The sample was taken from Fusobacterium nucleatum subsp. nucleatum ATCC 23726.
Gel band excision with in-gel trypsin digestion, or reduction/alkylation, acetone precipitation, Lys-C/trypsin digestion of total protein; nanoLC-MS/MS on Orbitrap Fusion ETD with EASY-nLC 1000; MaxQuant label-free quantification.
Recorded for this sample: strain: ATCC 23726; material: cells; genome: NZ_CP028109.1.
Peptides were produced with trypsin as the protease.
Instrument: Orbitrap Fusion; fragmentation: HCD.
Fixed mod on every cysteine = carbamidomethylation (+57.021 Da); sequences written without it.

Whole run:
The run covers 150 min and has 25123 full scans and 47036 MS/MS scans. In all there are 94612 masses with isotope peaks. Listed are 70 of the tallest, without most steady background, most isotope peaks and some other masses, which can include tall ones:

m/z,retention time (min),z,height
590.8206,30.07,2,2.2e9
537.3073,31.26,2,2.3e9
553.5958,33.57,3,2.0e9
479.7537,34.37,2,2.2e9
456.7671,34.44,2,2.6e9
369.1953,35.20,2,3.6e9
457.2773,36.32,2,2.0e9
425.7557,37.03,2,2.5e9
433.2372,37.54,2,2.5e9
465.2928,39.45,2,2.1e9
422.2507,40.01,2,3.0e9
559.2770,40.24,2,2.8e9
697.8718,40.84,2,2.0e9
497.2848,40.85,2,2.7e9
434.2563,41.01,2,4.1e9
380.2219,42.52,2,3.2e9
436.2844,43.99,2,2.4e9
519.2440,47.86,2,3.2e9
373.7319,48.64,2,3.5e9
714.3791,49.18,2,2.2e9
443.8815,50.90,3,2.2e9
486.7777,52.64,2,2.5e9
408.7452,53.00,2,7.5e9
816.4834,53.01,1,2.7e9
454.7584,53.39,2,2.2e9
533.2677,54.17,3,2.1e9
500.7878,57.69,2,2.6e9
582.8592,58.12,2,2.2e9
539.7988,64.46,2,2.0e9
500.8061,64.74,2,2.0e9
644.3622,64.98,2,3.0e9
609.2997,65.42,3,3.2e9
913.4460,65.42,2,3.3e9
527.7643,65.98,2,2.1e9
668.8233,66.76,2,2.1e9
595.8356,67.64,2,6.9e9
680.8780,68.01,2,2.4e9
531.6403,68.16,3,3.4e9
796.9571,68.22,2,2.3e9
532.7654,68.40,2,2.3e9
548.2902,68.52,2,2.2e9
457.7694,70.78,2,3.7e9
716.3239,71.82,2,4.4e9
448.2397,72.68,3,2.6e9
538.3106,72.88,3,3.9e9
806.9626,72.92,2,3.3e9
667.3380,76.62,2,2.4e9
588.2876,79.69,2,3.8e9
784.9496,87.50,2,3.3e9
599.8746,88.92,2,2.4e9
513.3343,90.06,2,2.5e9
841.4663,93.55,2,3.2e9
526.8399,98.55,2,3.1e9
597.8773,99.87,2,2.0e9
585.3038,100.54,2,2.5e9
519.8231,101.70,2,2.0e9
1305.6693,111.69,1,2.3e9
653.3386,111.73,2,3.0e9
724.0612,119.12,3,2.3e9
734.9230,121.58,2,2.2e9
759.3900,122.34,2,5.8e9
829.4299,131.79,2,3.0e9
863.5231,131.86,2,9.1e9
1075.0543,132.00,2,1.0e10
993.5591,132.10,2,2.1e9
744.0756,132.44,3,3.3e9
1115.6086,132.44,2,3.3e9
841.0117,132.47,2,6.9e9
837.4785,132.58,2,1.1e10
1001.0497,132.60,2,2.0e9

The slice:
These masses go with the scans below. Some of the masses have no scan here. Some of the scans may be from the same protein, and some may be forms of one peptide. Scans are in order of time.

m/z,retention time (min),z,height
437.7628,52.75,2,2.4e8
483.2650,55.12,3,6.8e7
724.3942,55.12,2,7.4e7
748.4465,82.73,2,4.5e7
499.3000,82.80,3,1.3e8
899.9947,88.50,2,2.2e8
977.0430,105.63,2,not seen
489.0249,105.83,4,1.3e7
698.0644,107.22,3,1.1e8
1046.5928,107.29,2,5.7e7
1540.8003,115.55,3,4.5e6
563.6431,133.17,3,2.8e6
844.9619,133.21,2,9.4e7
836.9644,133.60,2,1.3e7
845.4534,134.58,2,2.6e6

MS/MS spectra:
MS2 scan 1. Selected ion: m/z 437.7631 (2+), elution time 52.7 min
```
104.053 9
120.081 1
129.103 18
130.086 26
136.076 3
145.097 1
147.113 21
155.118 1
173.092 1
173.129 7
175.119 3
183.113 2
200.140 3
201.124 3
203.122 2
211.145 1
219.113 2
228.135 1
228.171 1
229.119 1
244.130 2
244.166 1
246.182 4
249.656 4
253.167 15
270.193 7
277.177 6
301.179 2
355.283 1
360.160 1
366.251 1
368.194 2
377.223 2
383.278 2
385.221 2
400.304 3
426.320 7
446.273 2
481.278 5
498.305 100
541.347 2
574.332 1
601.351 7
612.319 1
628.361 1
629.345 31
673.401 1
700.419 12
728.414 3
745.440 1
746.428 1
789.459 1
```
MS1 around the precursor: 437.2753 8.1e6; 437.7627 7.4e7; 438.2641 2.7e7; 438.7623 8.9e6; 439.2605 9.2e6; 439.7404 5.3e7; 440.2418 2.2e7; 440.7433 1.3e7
Ranking:
* LRIDMVK (50%)
* IRIDMVK (50%)
The sequence fits with Ile and with Leu.
Source protein: Septum site-determining protein MinD (minD, D5RC51)
Annotation for the leading candidate: y1 at 147.113 | y2 at 246.182 | y3 at 377.223 | b2 at 270.193 | b3 at 383.278 | b4 at 498.305 | b4(2+) at 249.656 | b5 at 629.345 | b6 at 728.414 | y1-H2O at 129.103 | y1-NH3 at 130.086 | y2-H2O at 228.171 | b2-NH3 at 253.167 | b3-NH3 at 366.251 | b4-NH3 at 481.278 | b5-NH3 at 612.319 | a3 at 355.283 | a5 at 601.351 | a6 at 700.419 | internal-ID-CO at 201.124 | internal-ID at 229.119 | internal-IDM at 360.160 | internal-RID at 385.221 | immonium M at 104.053

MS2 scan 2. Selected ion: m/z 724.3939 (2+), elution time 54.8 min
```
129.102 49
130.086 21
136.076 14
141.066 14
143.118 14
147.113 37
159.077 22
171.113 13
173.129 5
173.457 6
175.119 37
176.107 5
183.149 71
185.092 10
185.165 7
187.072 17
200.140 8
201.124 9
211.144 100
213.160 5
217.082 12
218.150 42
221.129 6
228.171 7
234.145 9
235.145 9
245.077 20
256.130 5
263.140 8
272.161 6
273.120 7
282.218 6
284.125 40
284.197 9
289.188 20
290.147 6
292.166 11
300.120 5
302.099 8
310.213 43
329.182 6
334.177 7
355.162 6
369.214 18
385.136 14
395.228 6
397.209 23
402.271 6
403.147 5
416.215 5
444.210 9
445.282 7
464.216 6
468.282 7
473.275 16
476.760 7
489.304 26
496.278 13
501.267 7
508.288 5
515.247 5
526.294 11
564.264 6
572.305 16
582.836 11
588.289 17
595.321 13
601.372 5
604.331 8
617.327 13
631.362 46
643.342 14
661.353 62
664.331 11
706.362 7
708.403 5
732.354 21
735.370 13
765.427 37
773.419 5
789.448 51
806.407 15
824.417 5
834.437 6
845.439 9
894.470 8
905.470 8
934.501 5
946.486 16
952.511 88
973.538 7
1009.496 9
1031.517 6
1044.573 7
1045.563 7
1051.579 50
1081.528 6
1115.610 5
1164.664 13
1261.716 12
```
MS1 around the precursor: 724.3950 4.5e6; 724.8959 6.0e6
Ranking:
* GEPLVYKGDSLAAK (99%)
Source protein: Septum site-determining protein MinD (minD, D5RC51)
Annotation: y1 at 147.113 | y2 at 218.150 | y3 at 289.188 | y4 at 402.271 | y5 at 489.304 | y6 at 604.331 | y7 at 661.353 | y8 at 789.448 | y8(2+) at 395.228 | y9 at 952.511 | y9(2+) at 476.760 | y10 at 1051.579 | y10(2+) at 526.294 | y11 at 1164.664 | y11(2+) at 582.836 | y12 at 1261.716 | y12(2+) at 631.362 | b2 at 187.072 | b3 at 284.125 | b4 at 397.209 | b5 at 496.278 | y1-H2O at 129.102 | y1-NH3 at 130.086 | y2-H2O at 200.140 | y2-NH3 at 201.124 | y3-NH3 at 272.161 | y7-H2O at 643.342 | y9-H2O at 934.501 | b10-NH3(2+) at 515.247 | a2 at 159.077 | a3 at 256.130 | a4 at 369.214 | a5 at 468.282 | internal-PL-CO at 183.149 | internal-LV-CO at 185.165 | internal-PL at 211.144 | internal-LV at 213.160 | internal-VY-CO at 235.145 | internal-VY at 263.140 | internal-YK at 292.166 | internal-PLV at 310.213 | internal-YKGD at 464.216 | internal-PLVY at 473.275 | internal-PLVYK at 601.372 | immonium Y at 136.076

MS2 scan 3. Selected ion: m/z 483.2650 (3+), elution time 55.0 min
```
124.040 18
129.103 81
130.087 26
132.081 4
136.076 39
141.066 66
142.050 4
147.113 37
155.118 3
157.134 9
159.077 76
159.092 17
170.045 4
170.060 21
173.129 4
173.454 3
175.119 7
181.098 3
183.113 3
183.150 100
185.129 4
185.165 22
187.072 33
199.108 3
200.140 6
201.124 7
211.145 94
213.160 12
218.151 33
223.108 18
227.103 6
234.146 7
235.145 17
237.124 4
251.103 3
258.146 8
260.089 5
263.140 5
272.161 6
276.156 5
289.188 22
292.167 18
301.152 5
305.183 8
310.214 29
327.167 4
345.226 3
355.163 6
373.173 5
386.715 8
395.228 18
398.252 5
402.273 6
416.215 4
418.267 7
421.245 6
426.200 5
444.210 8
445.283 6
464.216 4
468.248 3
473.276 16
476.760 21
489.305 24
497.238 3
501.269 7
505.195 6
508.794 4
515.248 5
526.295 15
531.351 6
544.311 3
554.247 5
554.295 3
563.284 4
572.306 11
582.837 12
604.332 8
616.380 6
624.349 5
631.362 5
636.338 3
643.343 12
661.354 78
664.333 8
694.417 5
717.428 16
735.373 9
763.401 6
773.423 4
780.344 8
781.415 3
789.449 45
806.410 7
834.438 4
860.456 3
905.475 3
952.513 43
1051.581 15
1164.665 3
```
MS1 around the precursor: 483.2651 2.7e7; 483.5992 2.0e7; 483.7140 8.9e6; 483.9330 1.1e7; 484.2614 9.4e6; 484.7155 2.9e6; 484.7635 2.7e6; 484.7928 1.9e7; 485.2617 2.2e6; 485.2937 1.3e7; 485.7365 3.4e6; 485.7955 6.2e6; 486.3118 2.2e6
Same neutral mass as scan 2, at another charge and at about the same time. Shared peaks include scan 2's y8(2+), y9, y9(2+), y10, y10(2+), y11, y11(2+) and y12(2+).
Ranking:
* GEPLVYKGDSLAAK (99%)
Source protein: Septum site-determining protein MinD (minD, D5RC51)
Annotation: y1 at 147.113 | y2 at 218.151 | y3 at 289.188 | y4 at 402.273 | y5 at 489.305 | y6 at 604.332 | y7 at 661.354 | y8 at 789.449 | y8(2+) at 395.228 | y9 at 952.513 | y9(2+) at 476.760 | y10 at 1051.581 | y10(2+) at 526.295 | y11 at 1164.665 | y11(2+) at 582.837 | y12(2+) at 631.362 | y12(3+) at 421.245 | b2 at 187.072 | y1-H2O at 129.103 | y1-NH3 at 130.087 | y2-H2O at 200.140 | y2-NH3 at 201.124 | y3-NH3 at 272.161 | y7-H2O at 643.343 | y8-NH3(2+) at 386.715 | y9-NH3(2+) at 468.248 | b10-NH3(2+) at 515.248 | a2 at 159.077 | internal-LA-CO at 157.134 | internal-PL-CO at 183.150 | internal-LA at 185.129 | internal-LV-CO at 185.165 | internal-EP-CO at 199.108 | internal-PL at 211.145 | internal-LV at 213.160 | internal-EP at 227.103 | internal-VY-CO at 235.145 | internal-GDS at 260.089 | internal-VY at 263.140 | internal-YK at 292.167 | internal-KGD at 301.152 | internal-PLV at 310.214 | internal-GDSL at 373.173 | internal-YKGD at 464.216 | internal-PLVY at 473.276 | immonium Y at 136.076

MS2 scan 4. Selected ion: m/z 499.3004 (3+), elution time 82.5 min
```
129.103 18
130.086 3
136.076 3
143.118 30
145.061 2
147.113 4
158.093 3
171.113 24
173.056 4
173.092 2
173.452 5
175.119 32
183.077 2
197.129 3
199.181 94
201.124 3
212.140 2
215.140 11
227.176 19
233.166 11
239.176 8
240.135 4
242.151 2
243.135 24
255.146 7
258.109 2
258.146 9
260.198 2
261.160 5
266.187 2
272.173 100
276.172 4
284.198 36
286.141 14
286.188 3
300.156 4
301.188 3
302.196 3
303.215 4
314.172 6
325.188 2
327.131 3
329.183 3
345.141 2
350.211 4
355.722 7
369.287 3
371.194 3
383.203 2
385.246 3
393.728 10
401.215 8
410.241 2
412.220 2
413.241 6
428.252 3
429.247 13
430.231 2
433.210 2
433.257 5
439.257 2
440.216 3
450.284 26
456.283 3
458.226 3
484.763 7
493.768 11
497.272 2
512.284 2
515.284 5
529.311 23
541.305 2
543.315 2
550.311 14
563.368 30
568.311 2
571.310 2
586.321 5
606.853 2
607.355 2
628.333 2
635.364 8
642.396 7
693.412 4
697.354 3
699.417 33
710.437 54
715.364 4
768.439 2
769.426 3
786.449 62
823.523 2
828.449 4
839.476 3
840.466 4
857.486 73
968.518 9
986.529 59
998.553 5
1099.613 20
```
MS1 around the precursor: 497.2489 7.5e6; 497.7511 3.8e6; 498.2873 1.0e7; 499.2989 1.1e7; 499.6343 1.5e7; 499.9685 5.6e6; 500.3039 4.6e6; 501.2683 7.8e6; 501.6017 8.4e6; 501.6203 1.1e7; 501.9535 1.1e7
Ranking:
* IIGLLEASGIKEPR (99%)
Source protein: Septum site-determining protein MinD (minD, D5RC51)
Annotation: y1 at 175.119 | y2 at 272.173 | y3 at 401.215 | y4 at 529.311 | y5 at 642.396 | y6 at 699.417 | y6(2+) at 350.211 | y7 at 786.449 | y7(2+) at 393.728 | y8 at 857.486 | y8(2+) at 429.247 | y9 at 986.529 | y9(2+) at 493.768 | y10 at 1099.613 | y10(2+) at 550.311 | y11(2+) at 606.853 | y12(2+) at 635.364 | b2 at 227.176 | b3 at 284.198 | y1-NH3 at 158.093 | y2-NH3 at 255.146 | y3-H2O at 383.203 | y4-NH3 at 512.284 | y7-H2O at 768.439 | y7-NH3 at 769.426 | y8-H2O at 839.476 | y8-NH3 at 840.466 | y9-H2O at 968.518 | y9-H2O(2+) at 484.763 | y10-H2O(2+) at 541.305 | b3-H2O at 266.187 | a2 at 199.181 | internal-IG-CO at 143.118 | internal-SG at 145.061 | internal-IG at 171.113 | internal-LE-CO at 215.140 | internal-KE-H2O at 240.135 | internal-LE at 243.135 | internal-KE at 258.146 | internal-LEA at 314.172 | internal-ASGI at 329.183 | internal-EASG at 345.141 | internal-GLLE at 413.241 | internal-GIKE at 428.252 | y11(2+) isotope at 607.355

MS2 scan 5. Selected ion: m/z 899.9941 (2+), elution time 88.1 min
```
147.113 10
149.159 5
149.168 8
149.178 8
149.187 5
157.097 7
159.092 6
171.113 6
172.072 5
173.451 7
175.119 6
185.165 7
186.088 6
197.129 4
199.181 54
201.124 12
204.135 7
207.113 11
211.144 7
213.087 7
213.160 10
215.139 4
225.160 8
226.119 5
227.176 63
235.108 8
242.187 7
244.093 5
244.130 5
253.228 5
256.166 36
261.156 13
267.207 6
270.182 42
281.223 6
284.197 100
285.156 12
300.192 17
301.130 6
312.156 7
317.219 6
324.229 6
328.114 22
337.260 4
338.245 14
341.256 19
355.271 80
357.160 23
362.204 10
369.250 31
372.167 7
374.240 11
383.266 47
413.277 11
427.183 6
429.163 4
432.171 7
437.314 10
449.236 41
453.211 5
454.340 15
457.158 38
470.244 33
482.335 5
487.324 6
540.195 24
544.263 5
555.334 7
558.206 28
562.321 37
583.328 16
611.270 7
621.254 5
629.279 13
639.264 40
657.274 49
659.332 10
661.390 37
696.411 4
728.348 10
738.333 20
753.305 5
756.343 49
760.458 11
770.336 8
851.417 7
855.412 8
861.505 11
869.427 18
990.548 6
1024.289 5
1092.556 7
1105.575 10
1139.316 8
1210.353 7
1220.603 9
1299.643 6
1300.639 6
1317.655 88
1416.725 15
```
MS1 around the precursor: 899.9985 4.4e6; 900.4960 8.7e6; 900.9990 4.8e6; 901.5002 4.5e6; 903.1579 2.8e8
Ranking:
* LLGVVPDDETVVISTNK (99%)
Source protein: Septum site-determining protein MinD (minD, D5RC51)
Annotation: y1 at 147.113 | y2 at 261.156 | y3 at 362.204 | y4 at 449.236 | y5 at 562.321 | y6 at 661.390 | y7 at 760.458 | y8 at 861.505 | y9 at 990.548 | y10 at 1105.575 | y11 at 1220.603 | y12 at 1317.655 | y12(2+) at 659.332 | y13 at 1416.725 | b2 at 227.176 | b3 at 284.197 | b4 at 383.266 | b5 at 482.335 | y2-NH3 at 244.130 | y12-H2O at 1299.643 | y12-NH3 at 1300.639 | a2 at 199.181 | a4 at 355.271 | a5 at 454.340 | internal-GVV at 256.166 | internal-LGV at 270.182 | internal-TVV at 300.192 | internal-VPD at 312.156 | internal-PDD at 328.114 | internal-LGVV at 369.250 | internal-TVVI at 413.277 | internal-VPDD at 427.183 | internal-PDDE at 457.158 | internal-PDDET at 558.206 | internal-PDDETV at 657.274

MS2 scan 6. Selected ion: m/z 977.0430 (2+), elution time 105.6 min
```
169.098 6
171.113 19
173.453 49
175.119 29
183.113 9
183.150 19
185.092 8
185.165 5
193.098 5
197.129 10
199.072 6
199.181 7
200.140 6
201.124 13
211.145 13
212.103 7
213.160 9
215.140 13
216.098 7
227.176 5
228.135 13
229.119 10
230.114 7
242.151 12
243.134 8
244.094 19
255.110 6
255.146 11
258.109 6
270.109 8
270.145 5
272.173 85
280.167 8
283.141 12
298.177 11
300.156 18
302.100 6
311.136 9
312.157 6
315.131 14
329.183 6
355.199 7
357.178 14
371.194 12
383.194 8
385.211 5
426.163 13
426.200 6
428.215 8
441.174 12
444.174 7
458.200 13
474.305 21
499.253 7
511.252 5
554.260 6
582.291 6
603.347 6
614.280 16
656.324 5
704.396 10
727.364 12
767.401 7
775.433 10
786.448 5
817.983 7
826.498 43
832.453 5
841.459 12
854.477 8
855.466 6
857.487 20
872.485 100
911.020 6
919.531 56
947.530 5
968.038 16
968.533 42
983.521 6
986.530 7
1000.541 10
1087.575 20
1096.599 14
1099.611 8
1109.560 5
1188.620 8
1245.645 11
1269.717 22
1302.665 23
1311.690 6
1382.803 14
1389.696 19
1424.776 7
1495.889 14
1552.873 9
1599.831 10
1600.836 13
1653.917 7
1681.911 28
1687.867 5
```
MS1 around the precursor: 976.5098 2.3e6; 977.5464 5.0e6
Compared with scan 4, this peptide measures about 457.19 Da heavier. Shared peaks include that scan's y1, y2, y7, y8, y9 and y10.
Ranking:
* DADRIIGLLEASGIKEPR (99%)
Source protein: Septum site-determining protein MinD (minD, D5RC51)
Annotation: y1 at 175.119 | y2 at 272.173 | y7 at 786.448 | y8 at 857.487 | y9 at 986.530 | y10 at 1099.611 | y12 at 1269.717 | y13 at 1382.803 | y14 at 1495.889 | y15(2+) at 826.498 | y17(2+) at 919.531 | b3 at 302.100 | b4 at 458.200 | b8 at 854.477 | b10 at 1096.599 | b13 at 1311.690 | b14 at 1424.776 | b15 at 1552.873 | b16 at 1681.911 | b16(2+) at 841.459 | y2-NH3 at 255.146 | y15-NH3(2+) at 817.983 | y17-NH3(2+) at 911.020 | b4-NH3 at 441.174 | b5-NH3 at 554.260 | b16-H2O(2+) at 832.453 | a16 at 1653.917 | parent-H2O(2+) at 968.038 | parent-NH3(2+) at 968.533 | internal-ASG at 216.098 | internal-ASGI at 329.183 | internal-KEP at 355.199

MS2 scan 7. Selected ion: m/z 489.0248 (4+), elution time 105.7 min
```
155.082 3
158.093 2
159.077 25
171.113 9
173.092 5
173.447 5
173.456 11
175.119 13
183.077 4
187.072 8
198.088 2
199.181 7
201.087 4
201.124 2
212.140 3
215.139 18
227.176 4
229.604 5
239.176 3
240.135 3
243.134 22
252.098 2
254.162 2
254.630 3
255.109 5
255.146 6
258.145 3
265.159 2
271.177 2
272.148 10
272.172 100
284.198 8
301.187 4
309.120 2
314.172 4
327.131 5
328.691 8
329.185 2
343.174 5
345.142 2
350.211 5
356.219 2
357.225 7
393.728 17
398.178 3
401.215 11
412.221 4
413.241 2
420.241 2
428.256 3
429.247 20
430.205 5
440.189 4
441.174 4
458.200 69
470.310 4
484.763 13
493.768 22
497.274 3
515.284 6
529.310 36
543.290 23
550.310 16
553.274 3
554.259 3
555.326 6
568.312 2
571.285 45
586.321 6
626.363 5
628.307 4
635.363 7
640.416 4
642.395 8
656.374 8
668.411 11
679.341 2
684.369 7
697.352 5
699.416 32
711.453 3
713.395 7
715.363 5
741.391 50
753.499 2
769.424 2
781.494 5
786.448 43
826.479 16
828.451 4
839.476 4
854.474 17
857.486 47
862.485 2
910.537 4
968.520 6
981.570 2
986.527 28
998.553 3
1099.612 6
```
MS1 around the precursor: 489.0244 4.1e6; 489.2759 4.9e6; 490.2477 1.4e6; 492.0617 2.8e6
Same neutral mass as scan 6, in a different charge state and at about the same time. The peaks in common include that scan's b4, b8, y1, y2, y7, y8, y9 and y10.
Ranking:
* DADRIIGLLEASGIKEPR (98%)
Source protein: Septum site-determining protein MinD (minD, D5RC51)
Annotation: y1 at 175.119 | y2 at 272.172 | y3 at 401.215 | y4 at 529.310 | y4(2+) at 265.159 | y5 at 642.395 | y6 at 699.416 | y6(2+) at 350.211 | y7 at 786.448 | y7(2+) at 393.728 | y8 at 857.486 | y8(2+) at 429.247 | y9 at 986.527 | y9(2+) at 493.768 | y10 at 1099.612 | y10(2+) at 550.310 | y12(2+) at 635.363 | b2 at 187.072 | b4 at 458.200 | b4(2+) at 229.604 | b5 at 571.285 | b6 at 684.369 | b7 at 741.391 | b8 at 854.474 | y1-NH3 at 158.093 | y2-H2O at 254.162 | y2-NH3 at 255.146 | y7-NH3 at 769.424 | y8-H2O at 839.476 | y8-H2O(2+) at 420.241 | y9-H2O at 968.520 | y12-H2O(2+) at 626.363 | b4-H2O at 440.189 | b4-NH3 at 441.174 | b5-H2O at 553.274 | b5-NH3 at 554.259 | a2 at 159.077 | a4 at 430.205 | a5 at 543.290 | a6 at 656.374 | a7 at 713.395 | a8 at 826.479 | internal-IG at 171.113 | internal-EA-CO at 173.092 | internal-EA-H2O at 183.077 | internal-II-CO at 199.181 | internal-EA at 201.087 | internal-LE-CO at 215.139 | internal-II at 227.176 | internal-KE-H2O at 240.135 | internal-LE at 243.134 | internal-KE at 258.145 | internal-IIG at 284.198 | internal-LEA at 314.172 | internal-ASGI at 329.185 | internal-ADR at 343.174 | internal-EASG at 345.142 | internal-LLE at 356.219 | internal-GLLE at 413.241

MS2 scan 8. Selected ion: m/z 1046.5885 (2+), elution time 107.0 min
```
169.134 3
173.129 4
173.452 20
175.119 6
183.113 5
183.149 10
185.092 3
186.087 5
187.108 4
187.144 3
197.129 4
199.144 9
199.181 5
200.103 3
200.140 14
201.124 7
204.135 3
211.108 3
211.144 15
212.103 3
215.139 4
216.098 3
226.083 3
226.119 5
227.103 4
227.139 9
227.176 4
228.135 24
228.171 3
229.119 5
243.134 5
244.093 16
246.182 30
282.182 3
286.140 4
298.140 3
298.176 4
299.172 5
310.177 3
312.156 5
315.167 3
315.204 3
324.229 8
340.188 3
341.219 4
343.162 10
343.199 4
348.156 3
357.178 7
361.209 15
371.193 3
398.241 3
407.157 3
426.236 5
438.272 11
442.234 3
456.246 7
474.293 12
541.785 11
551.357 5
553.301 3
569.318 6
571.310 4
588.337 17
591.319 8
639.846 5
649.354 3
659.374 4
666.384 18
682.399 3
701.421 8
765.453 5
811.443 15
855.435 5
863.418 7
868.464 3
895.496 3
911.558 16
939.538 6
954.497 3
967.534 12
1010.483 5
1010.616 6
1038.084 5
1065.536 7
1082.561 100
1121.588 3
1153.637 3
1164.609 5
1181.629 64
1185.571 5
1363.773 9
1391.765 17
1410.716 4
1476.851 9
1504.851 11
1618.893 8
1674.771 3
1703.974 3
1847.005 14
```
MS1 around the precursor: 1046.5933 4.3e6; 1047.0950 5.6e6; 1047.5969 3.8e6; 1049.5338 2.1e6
Ranking:
* NIANRIEGVDVPLLNLDVK (99%)
Source protein: Septum site-determining protein MinD (minD, D5RC51)
Annotation: y2 at 246.182 | y3 at 361.209 | y4 at 474.293 | y5 at 588.337 | y6 at 701.421 | y8 at 911.558 | b2 at 228.135 | b3 at 299.172 | b5 at 569.318 | b6 at 682.399 | b7 at 811.443 | b8 at 868.464 | b9 at 967.534 | b10 at 1082.561 | b10(2+) at 541.785 | b11 at 1181.629 | b11(2+) at 591.319 | b12(2+) at 639.846 | b13 at 1391.765 | b14 at 1504.851 | b15 at 1618.893 | b17 at 1847.005 | y2-H2O at 228.171 | y3-H2O at 343.199 | y5-NH3 at 571.310 | b2-NH3 at 211.108 | b10-NH3 at 1065.536 | b11-NH3 at 1164.609 | a2 at 200.140 | a9 at 939.538 | a11 at 1153.637 | a13 at 1363.773 | a14 at 1476.851 | parent-NH3(2+) at 1038.084 | internal-VP-CO at 169.134 | internal-PL-CO at 183.149 | internal-AN at 186.087 | internal-VP at 197.129 | internal-LL-CO at 199.181 | internal-LD-CO at 201.124 | internal-PL at 211.144 | internal-IE-CO at 215.139 | internal-LL at 227.176 | internal-LD at 229.119 | internal-IE at 243.134 | internal-EGV at 286.140 | internal-DVP at 312.156 | internal-PLL at 324.229 | internal-LLN at 341.219 | internal-NLD at 343.162 | internal-GVDV at 371.193 | internal-PLLN at 438.272 | internal-NLDV at 442.234 | internal-LNLD at 456.246 | internal-PLLNL at 551.357 | internal-PLLNLD at 666.384

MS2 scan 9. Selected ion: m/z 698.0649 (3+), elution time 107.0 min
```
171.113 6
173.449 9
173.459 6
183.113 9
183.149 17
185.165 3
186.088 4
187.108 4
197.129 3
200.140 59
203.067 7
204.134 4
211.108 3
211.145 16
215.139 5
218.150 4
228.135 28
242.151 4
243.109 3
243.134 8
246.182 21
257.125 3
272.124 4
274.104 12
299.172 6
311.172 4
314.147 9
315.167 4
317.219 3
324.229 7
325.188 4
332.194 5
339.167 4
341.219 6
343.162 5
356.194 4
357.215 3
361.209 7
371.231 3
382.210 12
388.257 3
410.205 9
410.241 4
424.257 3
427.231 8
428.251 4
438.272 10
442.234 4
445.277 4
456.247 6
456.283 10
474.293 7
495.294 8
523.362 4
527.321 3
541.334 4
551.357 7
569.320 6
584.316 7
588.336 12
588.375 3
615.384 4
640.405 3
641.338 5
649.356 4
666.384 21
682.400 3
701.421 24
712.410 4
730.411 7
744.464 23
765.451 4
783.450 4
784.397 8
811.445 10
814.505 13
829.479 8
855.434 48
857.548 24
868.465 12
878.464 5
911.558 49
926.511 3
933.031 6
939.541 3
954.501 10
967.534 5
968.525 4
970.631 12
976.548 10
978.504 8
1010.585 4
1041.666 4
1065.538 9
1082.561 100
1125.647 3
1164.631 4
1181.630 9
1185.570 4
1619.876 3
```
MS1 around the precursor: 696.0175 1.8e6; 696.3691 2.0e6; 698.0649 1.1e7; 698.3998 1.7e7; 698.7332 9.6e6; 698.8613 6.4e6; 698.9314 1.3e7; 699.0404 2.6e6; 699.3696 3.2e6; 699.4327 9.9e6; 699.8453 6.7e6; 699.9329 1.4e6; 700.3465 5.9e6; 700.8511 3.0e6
The same neutral mass as scan 8, at another charge and at about the same time. Shared peaks include that scan's b10, b11, y2, y3, y4, y5, y6 and y8.
Ranking:
* NIANRIEGVDVPLLNLDVK (99%)
Source protein: Septum site-determining protein MinD (minD, D5RC51)
Annotation: y2 at 246.182 | y3 at 361.209 | y4 at 474.293 | y5 at 588.336 | y6 at 701.421 | y7 at 814.505 | y8 at 911.558 | y8(2+) at 456.283 | y10 at 1125.647 | y17(2+) at 933.031 | b2 at 228.135 | b3 at 299.172 | b5 at 569.320 | b6 at 682.400 | b7 at 811.445 | b8 at 868.465 | b9 at 967.534 | b10 at 1082.561 | b11 at 1181.630 | b2-NH3 at 211.108 | b10-NH3 at 1065.538 | a2 at 200.140 | a7 at 783.450 | a9 at 939.541 | internal-PL-CO at 183.149 | internal-AN at 186.088 | internal-VP at 197.129 | internal-PL at 211.145 | internal-IE-CO at 215.139 | internal-IE at 243.134 | internal-GVD at 272.124 | internal-PLL at 324.229 | internal-LLN at 341.219 | internal-NLD at 343.162 | internal-PLLN at 438.272 | internal-NLDV at 442.234 | internal-LNLD at 456.247 | internal-PLLNL at 551.357 | internal-PLLNLD at 666.384
Another precursor seems to contribute: LGANAILGVSLAVAK/2 at m/z 698.93, with b2 at 171.113 | y2 at 218.150 | b3 at 242.151 | y3 at 317.219 | b4 at 356.194 | y4 at 388.257 | b5 at 427.231 | y6 at 588.375 | y8 at 744.464 | y9 at 857.548 | y10 at 970.631 | y11 at 1041.666

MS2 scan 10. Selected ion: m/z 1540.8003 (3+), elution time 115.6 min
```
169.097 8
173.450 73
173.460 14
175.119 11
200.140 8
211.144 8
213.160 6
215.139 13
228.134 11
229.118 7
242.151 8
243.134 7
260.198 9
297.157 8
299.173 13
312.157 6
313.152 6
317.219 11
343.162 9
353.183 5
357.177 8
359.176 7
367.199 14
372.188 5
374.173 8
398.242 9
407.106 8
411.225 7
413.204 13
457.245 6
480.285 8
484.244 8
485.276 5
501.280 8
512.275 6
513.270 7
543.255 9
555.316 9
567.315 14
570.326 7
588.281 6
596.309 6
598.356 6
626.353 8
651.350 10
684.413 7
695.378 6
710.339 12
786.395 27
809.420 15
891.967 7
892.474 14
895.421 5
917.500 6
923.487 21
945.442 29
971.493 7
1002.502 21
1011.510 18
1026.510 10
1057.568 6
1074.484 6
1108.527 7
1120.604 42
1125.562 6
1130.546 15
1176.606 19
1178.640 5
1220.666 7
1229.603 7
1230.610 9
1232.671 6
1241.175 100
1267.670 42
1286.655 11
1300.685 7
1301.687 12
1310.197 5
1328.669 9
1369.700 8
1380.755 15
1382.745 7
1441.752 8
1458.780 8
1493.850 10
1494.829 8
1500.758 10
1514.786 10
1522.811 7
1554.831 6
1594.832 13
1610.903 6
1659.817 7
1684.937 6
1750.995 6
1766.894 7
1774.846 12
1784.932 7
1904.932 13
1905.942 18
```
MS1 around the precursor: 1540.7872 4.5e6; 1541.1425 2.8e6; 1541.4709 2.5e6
Ranking: unknown

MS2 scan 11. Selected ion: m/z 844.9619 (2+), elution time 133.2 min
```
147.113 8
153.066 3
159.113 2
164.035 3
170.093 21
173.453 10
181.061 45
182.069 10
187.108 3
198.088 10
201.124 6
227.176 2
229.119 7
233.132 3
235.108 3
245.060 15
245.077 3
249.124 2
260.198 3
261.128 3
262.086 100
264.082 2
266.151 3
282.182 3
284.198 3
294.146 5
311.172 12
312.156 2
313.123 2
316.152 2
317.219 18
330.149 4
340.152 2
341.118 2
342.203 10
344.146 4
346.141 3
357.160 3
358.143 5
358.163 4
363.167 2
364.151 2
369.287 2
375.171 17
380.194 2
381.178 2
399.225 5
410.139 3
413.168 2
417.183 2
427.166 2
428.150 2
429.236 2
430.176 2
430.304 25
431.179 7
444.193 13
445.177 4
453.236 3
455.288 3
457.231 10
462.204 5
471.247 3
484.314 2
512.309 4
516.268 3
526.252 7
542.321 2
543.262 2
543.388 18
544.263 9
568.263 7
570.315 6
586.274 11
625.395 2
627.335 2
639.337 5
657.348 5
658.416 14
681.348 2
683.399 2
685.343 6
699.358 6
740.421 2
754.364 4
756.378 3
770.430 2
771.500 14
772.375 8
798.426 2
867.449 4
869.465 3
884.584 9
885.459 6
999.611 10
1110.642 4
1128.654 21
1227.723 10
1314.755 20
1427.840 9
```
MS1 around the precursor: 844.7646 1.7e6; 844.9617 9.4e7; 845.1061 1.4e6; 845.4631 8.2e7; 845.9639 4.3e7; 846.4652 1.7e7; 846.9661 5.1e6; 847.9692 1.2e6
Ranking:
* NM(ox)LSVEDILDILGIK (95%)
Source protein: Septum site-determining protein MinD (minD, D5RC51)
Annotation: y1 at 147.113 | y2 at 260.198 | y3 at 317.219 | y4 at 430.304 | y5 at 543.388 | y6 at 658.416 | y7 at 771.500 | y8 at 884.584 | y9 at 999.611 | y10 at 1128.654 | y11 at 1227.723 | y12 at 1314.755 | y13 at 1427.840 | b2 at 262.086 | b3 at 375.171 | b4 at 462.204 | y10-H2O at 1110.642 | b2-CH4SO at 198.088 | b2-NH3 at 245.060 | b3-CH4SO at 311.172 | b3-H2O at 357.160 | b3-NH3 at 358.143 | b4-H2O at 444.193 | b4-NH3 at 445.177 | b5-H2O at 543.262 | internal-SV-CO at 159.113 | internal-SV at 187.108 | internal-LS at 201.124 | internal-IL at 227.176 | internal-VE at 229.119 | internal-M(ox)L-CO at 233.132 | internal-ED at 245.077 | internal-M(ox)L at 261.128 | internal-ILG at 284.198 | internal-SVE at 316.152 | internal-EDI-H2O at 340.152 | internal-DIL at 342.203 | internal-VED at 344.146 | internal-EDI at 358.163 | internal-DILG at 399.225 | internal-LSVE at 429.236 | internal-SVED at 431.179 | internal-ILDI at 455.288 | internal-VEDI at 457.231 | internal-EDIL at 471.247

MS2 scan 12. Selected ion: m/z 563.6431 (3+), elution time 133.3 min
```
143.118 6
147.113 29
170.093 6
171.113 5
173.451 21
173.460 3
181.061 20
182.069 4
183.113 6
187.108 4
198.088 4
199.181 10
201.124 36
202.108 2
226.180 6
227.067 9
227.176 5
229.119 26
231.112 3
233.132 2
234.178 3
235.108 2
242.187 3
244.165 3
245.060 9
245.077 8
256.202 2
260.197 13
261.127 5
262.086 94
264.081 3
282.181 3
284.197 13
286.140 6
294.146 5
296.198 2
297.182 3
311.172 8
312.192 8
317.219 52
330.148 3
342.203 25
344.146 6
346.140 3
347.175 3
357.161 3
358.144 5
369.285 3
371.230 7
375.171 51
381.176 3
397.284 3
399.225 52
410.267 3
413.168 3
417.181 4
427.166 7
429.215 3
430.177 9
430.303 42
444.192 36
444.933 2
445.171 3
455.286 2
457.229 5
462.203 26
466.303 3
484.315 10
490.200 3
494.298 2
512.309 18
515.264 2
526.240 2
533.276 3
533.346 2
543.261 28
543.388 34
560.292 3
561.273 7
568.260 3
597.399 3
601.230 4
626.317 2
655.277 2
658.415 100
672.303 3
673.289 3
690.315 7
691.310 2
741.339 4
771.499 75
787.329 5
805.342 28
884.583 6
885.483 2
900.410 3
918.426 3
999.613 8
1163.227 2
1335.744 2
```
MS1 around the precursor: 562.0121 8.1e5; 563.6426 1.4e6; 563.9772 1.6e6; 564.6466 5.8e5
The same neutral mass as scan 11, in a different charge state and at about the same time. Recurring here: that scan's y2, y3, y4, y5, y6, y7, y8 and y9.
Ranking:
* NM(ox)LSVEDILDILGIK (99%)
Source protein: Septum site-determining protein MinD (minD, D5RC51)
Annotation: y1 at 147.113 | y2 at 260.197 | y3 at 317.219 | y4 at 430.303 | y5 at 543.388 | y6 at 658.415 | y7 at 771.499 | y8 at 884.583 | y9 at 999.613 | b2 at 262.086 | b3 at 375.171 | b4 at 462.203 | b5 at 561.273 | b6 at 690.315 | b7 at 805.342 | b8 at 918.426 | y2-H2O at 242.187 | b2-CH4SO at 198.088 | b2-NH3 at 245.060 | b3-CH4SO at 311.172 | b3-H2O at 357.161 | b3-NH3 at 358.144 | b4-H2O at 444.192 | b5-H2O at 543.261 | b6-CH4SO at 626.317 | b6-H2O at 672.303 | b6-NH3 at 673.289 | b7-CH4SO at 741.339 | b7-H2O at 787.329 | b8-H2O at 900.410 | a3 at 347.175 | a5 at 533.276 | internal-LG-CO at 143.118 | internal-LG at 171.113 | internal-LS-H2O at 183.113 | internal-SV at 187.108 | internal-IL-CO at 199.181 | internal-LS at 201.124 | internal-ED-H2O at 227.067 | internal-IL at 227.176 | internal-VE at 229.119 | internal-M(ox)L-CO at 233.132 | internal-ED at 245.077 | internal-M(ox)L at 261.127 | internal-ILG at 284.197 | internal-DIL at 342.203 | internal-VED at 344.146 | internal-ILGI at 397.284 | internal-DILG at 399.225 | internal-ILDI at 455.286 | internal-VEDI at 457.229

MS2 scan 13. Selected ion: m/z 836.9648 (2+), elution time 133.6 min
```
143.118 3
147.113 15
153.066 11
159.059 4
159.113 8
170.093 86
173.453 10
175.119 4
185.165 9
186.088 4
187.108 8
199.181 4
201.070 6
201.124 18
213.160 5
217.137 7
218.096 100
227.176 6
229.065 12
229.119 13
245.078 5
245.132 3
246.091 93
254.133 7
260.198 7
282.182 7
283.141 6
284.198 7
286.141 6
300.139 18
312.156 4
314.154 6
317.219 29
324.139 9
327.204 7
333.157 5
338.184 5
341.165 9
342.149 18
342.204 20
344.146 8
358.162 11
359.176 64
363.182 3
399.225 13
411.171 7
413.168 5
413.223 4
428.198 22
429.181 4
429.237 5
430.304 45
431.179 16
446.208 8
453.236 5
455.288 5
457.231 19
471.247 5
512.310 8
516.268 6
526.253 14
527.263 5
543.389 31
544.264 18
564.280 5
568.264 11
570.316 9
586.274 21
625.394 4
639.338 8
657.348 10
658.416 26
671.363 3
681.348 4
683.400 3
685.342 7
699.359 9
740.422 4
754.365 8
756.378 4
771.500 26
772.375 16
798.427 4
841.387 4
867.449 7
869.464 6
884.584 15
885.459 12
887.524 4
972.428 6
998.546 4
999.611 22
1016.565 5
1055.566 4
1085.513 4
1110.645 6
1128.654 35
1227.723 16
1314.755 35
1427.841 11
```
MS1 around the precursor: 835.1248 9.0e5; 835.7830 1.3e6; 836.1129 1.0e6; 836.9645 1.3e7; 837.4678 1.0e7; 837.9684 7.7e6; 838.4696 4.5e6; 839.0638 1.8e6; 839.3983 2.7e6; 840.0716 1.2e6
Relative to scan 12, the neutral mass is about 15.99 Da lighter. The peaks in common include that scan's y2, y3, y4, y5, y6, y7, y8 and y9. Moved by the same mass: that scan's b2 to 246.091, b3 to 359.176, b4 to 446.208.
Ranking:
* NMLSVEDILDILGIK (95%)
Source protein: Septum site-determining protein MinD (minD, D5RC51)
Annotation: y1 at 147.113 | y2 at 260.198 | y3 at 317.219 | y4 at 430.304 | y5 at 543.389 | y6 at 658.416 | y7 at 771.500 | y8 at 884.584 | y9 at 999.611 | y10 at 1128.654 | y11 at 1227.723 | y12 at 1314.755 | y13 at 1427.841 | b2 at 246.091 | b3 at 359.176 | b4 at 446.208 | y10-H2O at 1110.645 | b2-NH3 at 229.065 | b3-H2O at 341.165 | b3-NH3 at 342.149 | b4-H2O at 428.198 | b4-NH3 at 429.181 | b5-H2O at 527.263 | a2 at 218.096 | internal-SV-CO at 159.113 | internal-SV at 187.108 | internal-IL-CO at 199.181 | internal-LS at 201.124 | internal-ML-CO at 217.137 | internal-IL at 227.176 | internal-VE at 229.119 | internal-ED at 245.078 | internal-ML at 245.132 | internal-ILG at 284.198 | internal-DIL at 342.204 | internal-VED at 344.146 | internal-EDI at 358.162 | internal-DILG at 399.225 | internal-LSVE at 429.237 | internal-SVED at 431.179 | internal-ILDI at 455.288 | internal-VEDI at 457.231 | internal-EDIL at 471.247
Another precursor seems to contribute: VDGLLVGVIANAQGLLMNYPEYR/3 at m/z 835.78, with y1 at 175.119 | y2 at 338.184 | y4 at 564.280 | y6 at 841.387 | y7 at 972.428 | y8 at 1085.513

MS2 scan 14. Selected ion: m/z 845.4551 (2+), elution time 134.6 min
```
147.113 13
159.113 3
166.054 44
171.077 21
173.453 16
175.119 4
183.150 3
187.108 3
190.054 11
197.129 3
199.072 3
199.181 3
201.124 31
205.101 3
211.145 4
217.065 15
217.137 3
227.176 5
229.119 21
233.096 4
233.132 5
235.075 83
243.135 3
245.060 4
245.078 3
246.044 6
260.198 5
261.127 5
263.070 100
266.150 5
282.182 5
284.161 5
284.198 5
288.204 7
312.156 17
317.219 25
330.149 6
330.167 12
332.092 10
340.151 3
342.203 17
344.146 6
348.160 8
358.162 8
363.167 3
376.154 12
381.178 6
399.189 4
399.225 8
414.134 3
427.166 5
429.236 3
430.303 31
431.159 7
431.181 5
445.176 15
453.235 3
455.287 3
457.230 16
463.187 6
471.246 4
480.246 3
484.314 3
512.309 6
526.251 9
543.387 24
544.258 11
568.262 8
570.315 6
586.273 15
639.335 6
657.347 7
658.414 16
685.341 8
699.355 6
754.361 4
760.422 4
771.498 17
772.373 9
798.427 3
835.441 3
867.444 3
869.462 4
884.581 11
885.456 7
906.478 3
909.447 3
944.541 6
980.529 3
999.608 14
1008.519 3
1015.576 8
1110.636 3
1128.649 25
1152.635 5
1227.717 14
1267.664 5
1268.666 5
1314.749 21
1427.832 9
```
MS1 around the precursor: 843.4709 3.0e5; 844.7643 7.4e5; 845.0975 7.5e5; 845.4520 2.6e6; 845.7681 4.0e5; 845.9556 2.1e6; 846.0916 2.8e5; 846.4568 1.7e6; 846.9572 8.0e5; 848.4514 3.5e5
Against scan 11, this peptide measures about 0.99 Da heavier. Shared peaks include that scan's y6, y7, y8, y9, y10, y11, y12 and y13. Moved by the same mass: that scan's b2 to 263.070, b3 to 376.154, b4 to 463.187.
Ranking:
* N(deam)M(ox)LSVEDILDILGIK (99%)
Source protein: Septum site-determining protein MinD (minD, D5RC51)
Annotation: y1 at 147.113 | y2 at 260.198 | y3 at 317.219 | y4 at 430.303 | y5 at 543.387 | y6 at 658.414 | y7 at 771.498 | y8 at 884.581 | y9 at 999.608 | y10 at 1128.649 | y11 at 1227.717 | y12 at 1314.749 | y13 at 1427.832 | b2 at 263.070 | b3 at 376.154 | b4 at 463.187 | y10-H2O at 1110.636 | b2-CH4SO at 199.072 | b2-H2O at 245.060 | b2-NH3 at 246.044 | b3-CH4SO at 312.156 | b4-CH4SO at 399.189 | b4-H2O at 445.176 | a2 at 235.075 | a3 at 348.160 | internal-SV-CO at 159.113 | internal-SV at 187.108 | internal-IL-CO at 199.181 | internal-LS at 201.124 | internal-IL at 227.176 | internal-VE at 229.119 | internal-M(ox)L-CO at 233.132 | internal-ED at 245.078 | internal-M(ox)L at 261.127 | internal-ILG at 284.198 | internal-EDI-H2O at 340.151 | internal-DIL at 342.203 | internal-VED at 344.146 | internal-EDI at 358.162 | internal-DILG at 399.225 | internal-LSVE at 429.236 | internal-SVED at 431.181 | internal-ILDI at 455.287 | internal-VEDI at 457.230 | internal-EDIL at 471.246

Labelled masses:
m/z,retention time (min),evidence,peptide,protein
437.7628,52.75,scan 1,LRIDMVK (I or L uncertain),minD
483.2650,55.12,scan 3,GEPLVYKGDSLAAK,minD
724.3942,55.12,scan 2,GEPLVYKGDSLAAK,minD
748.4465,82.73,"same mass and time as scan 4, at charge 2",IIGLLEASGIKEPR,minD
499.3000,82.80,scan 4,IIGLLEASGIKEPR,minD
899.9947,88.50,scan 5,LLGVVPDDETVVISTNK,minD
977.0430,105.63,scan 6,DADRIIGLLEASGIKEPR,minD
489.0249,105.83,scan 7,DADRIIGLLEASGIKEPR,minD
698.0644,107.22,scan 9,NIANRIEGVDVPLLNLDVK,minD
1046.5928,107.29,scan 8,NIANRIEGVDVPLLNLDVK,minD
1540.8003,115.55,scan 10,unknown,-
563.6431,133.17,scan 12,NM(ox)LSVEDILDILGIK,minD
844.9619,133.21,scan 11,NM(ox)LSVEDILDILGIK,minD
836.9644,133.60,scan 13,NMLSVEDILDILGIK,minD
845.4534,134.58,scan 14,N(deam)M(ox)LSVEDILDILGIK,minD

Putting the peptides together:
- Scans 1, 2, 3, 4, 5, 6, 7, 8, 9, 11, 12, 13 and 14: 7 peptides of Septum site-determining protein MinD (minD, D5RC51). These scans cover residues 152-169, 175-181, 184-229 and 233-251 of its 264 residues.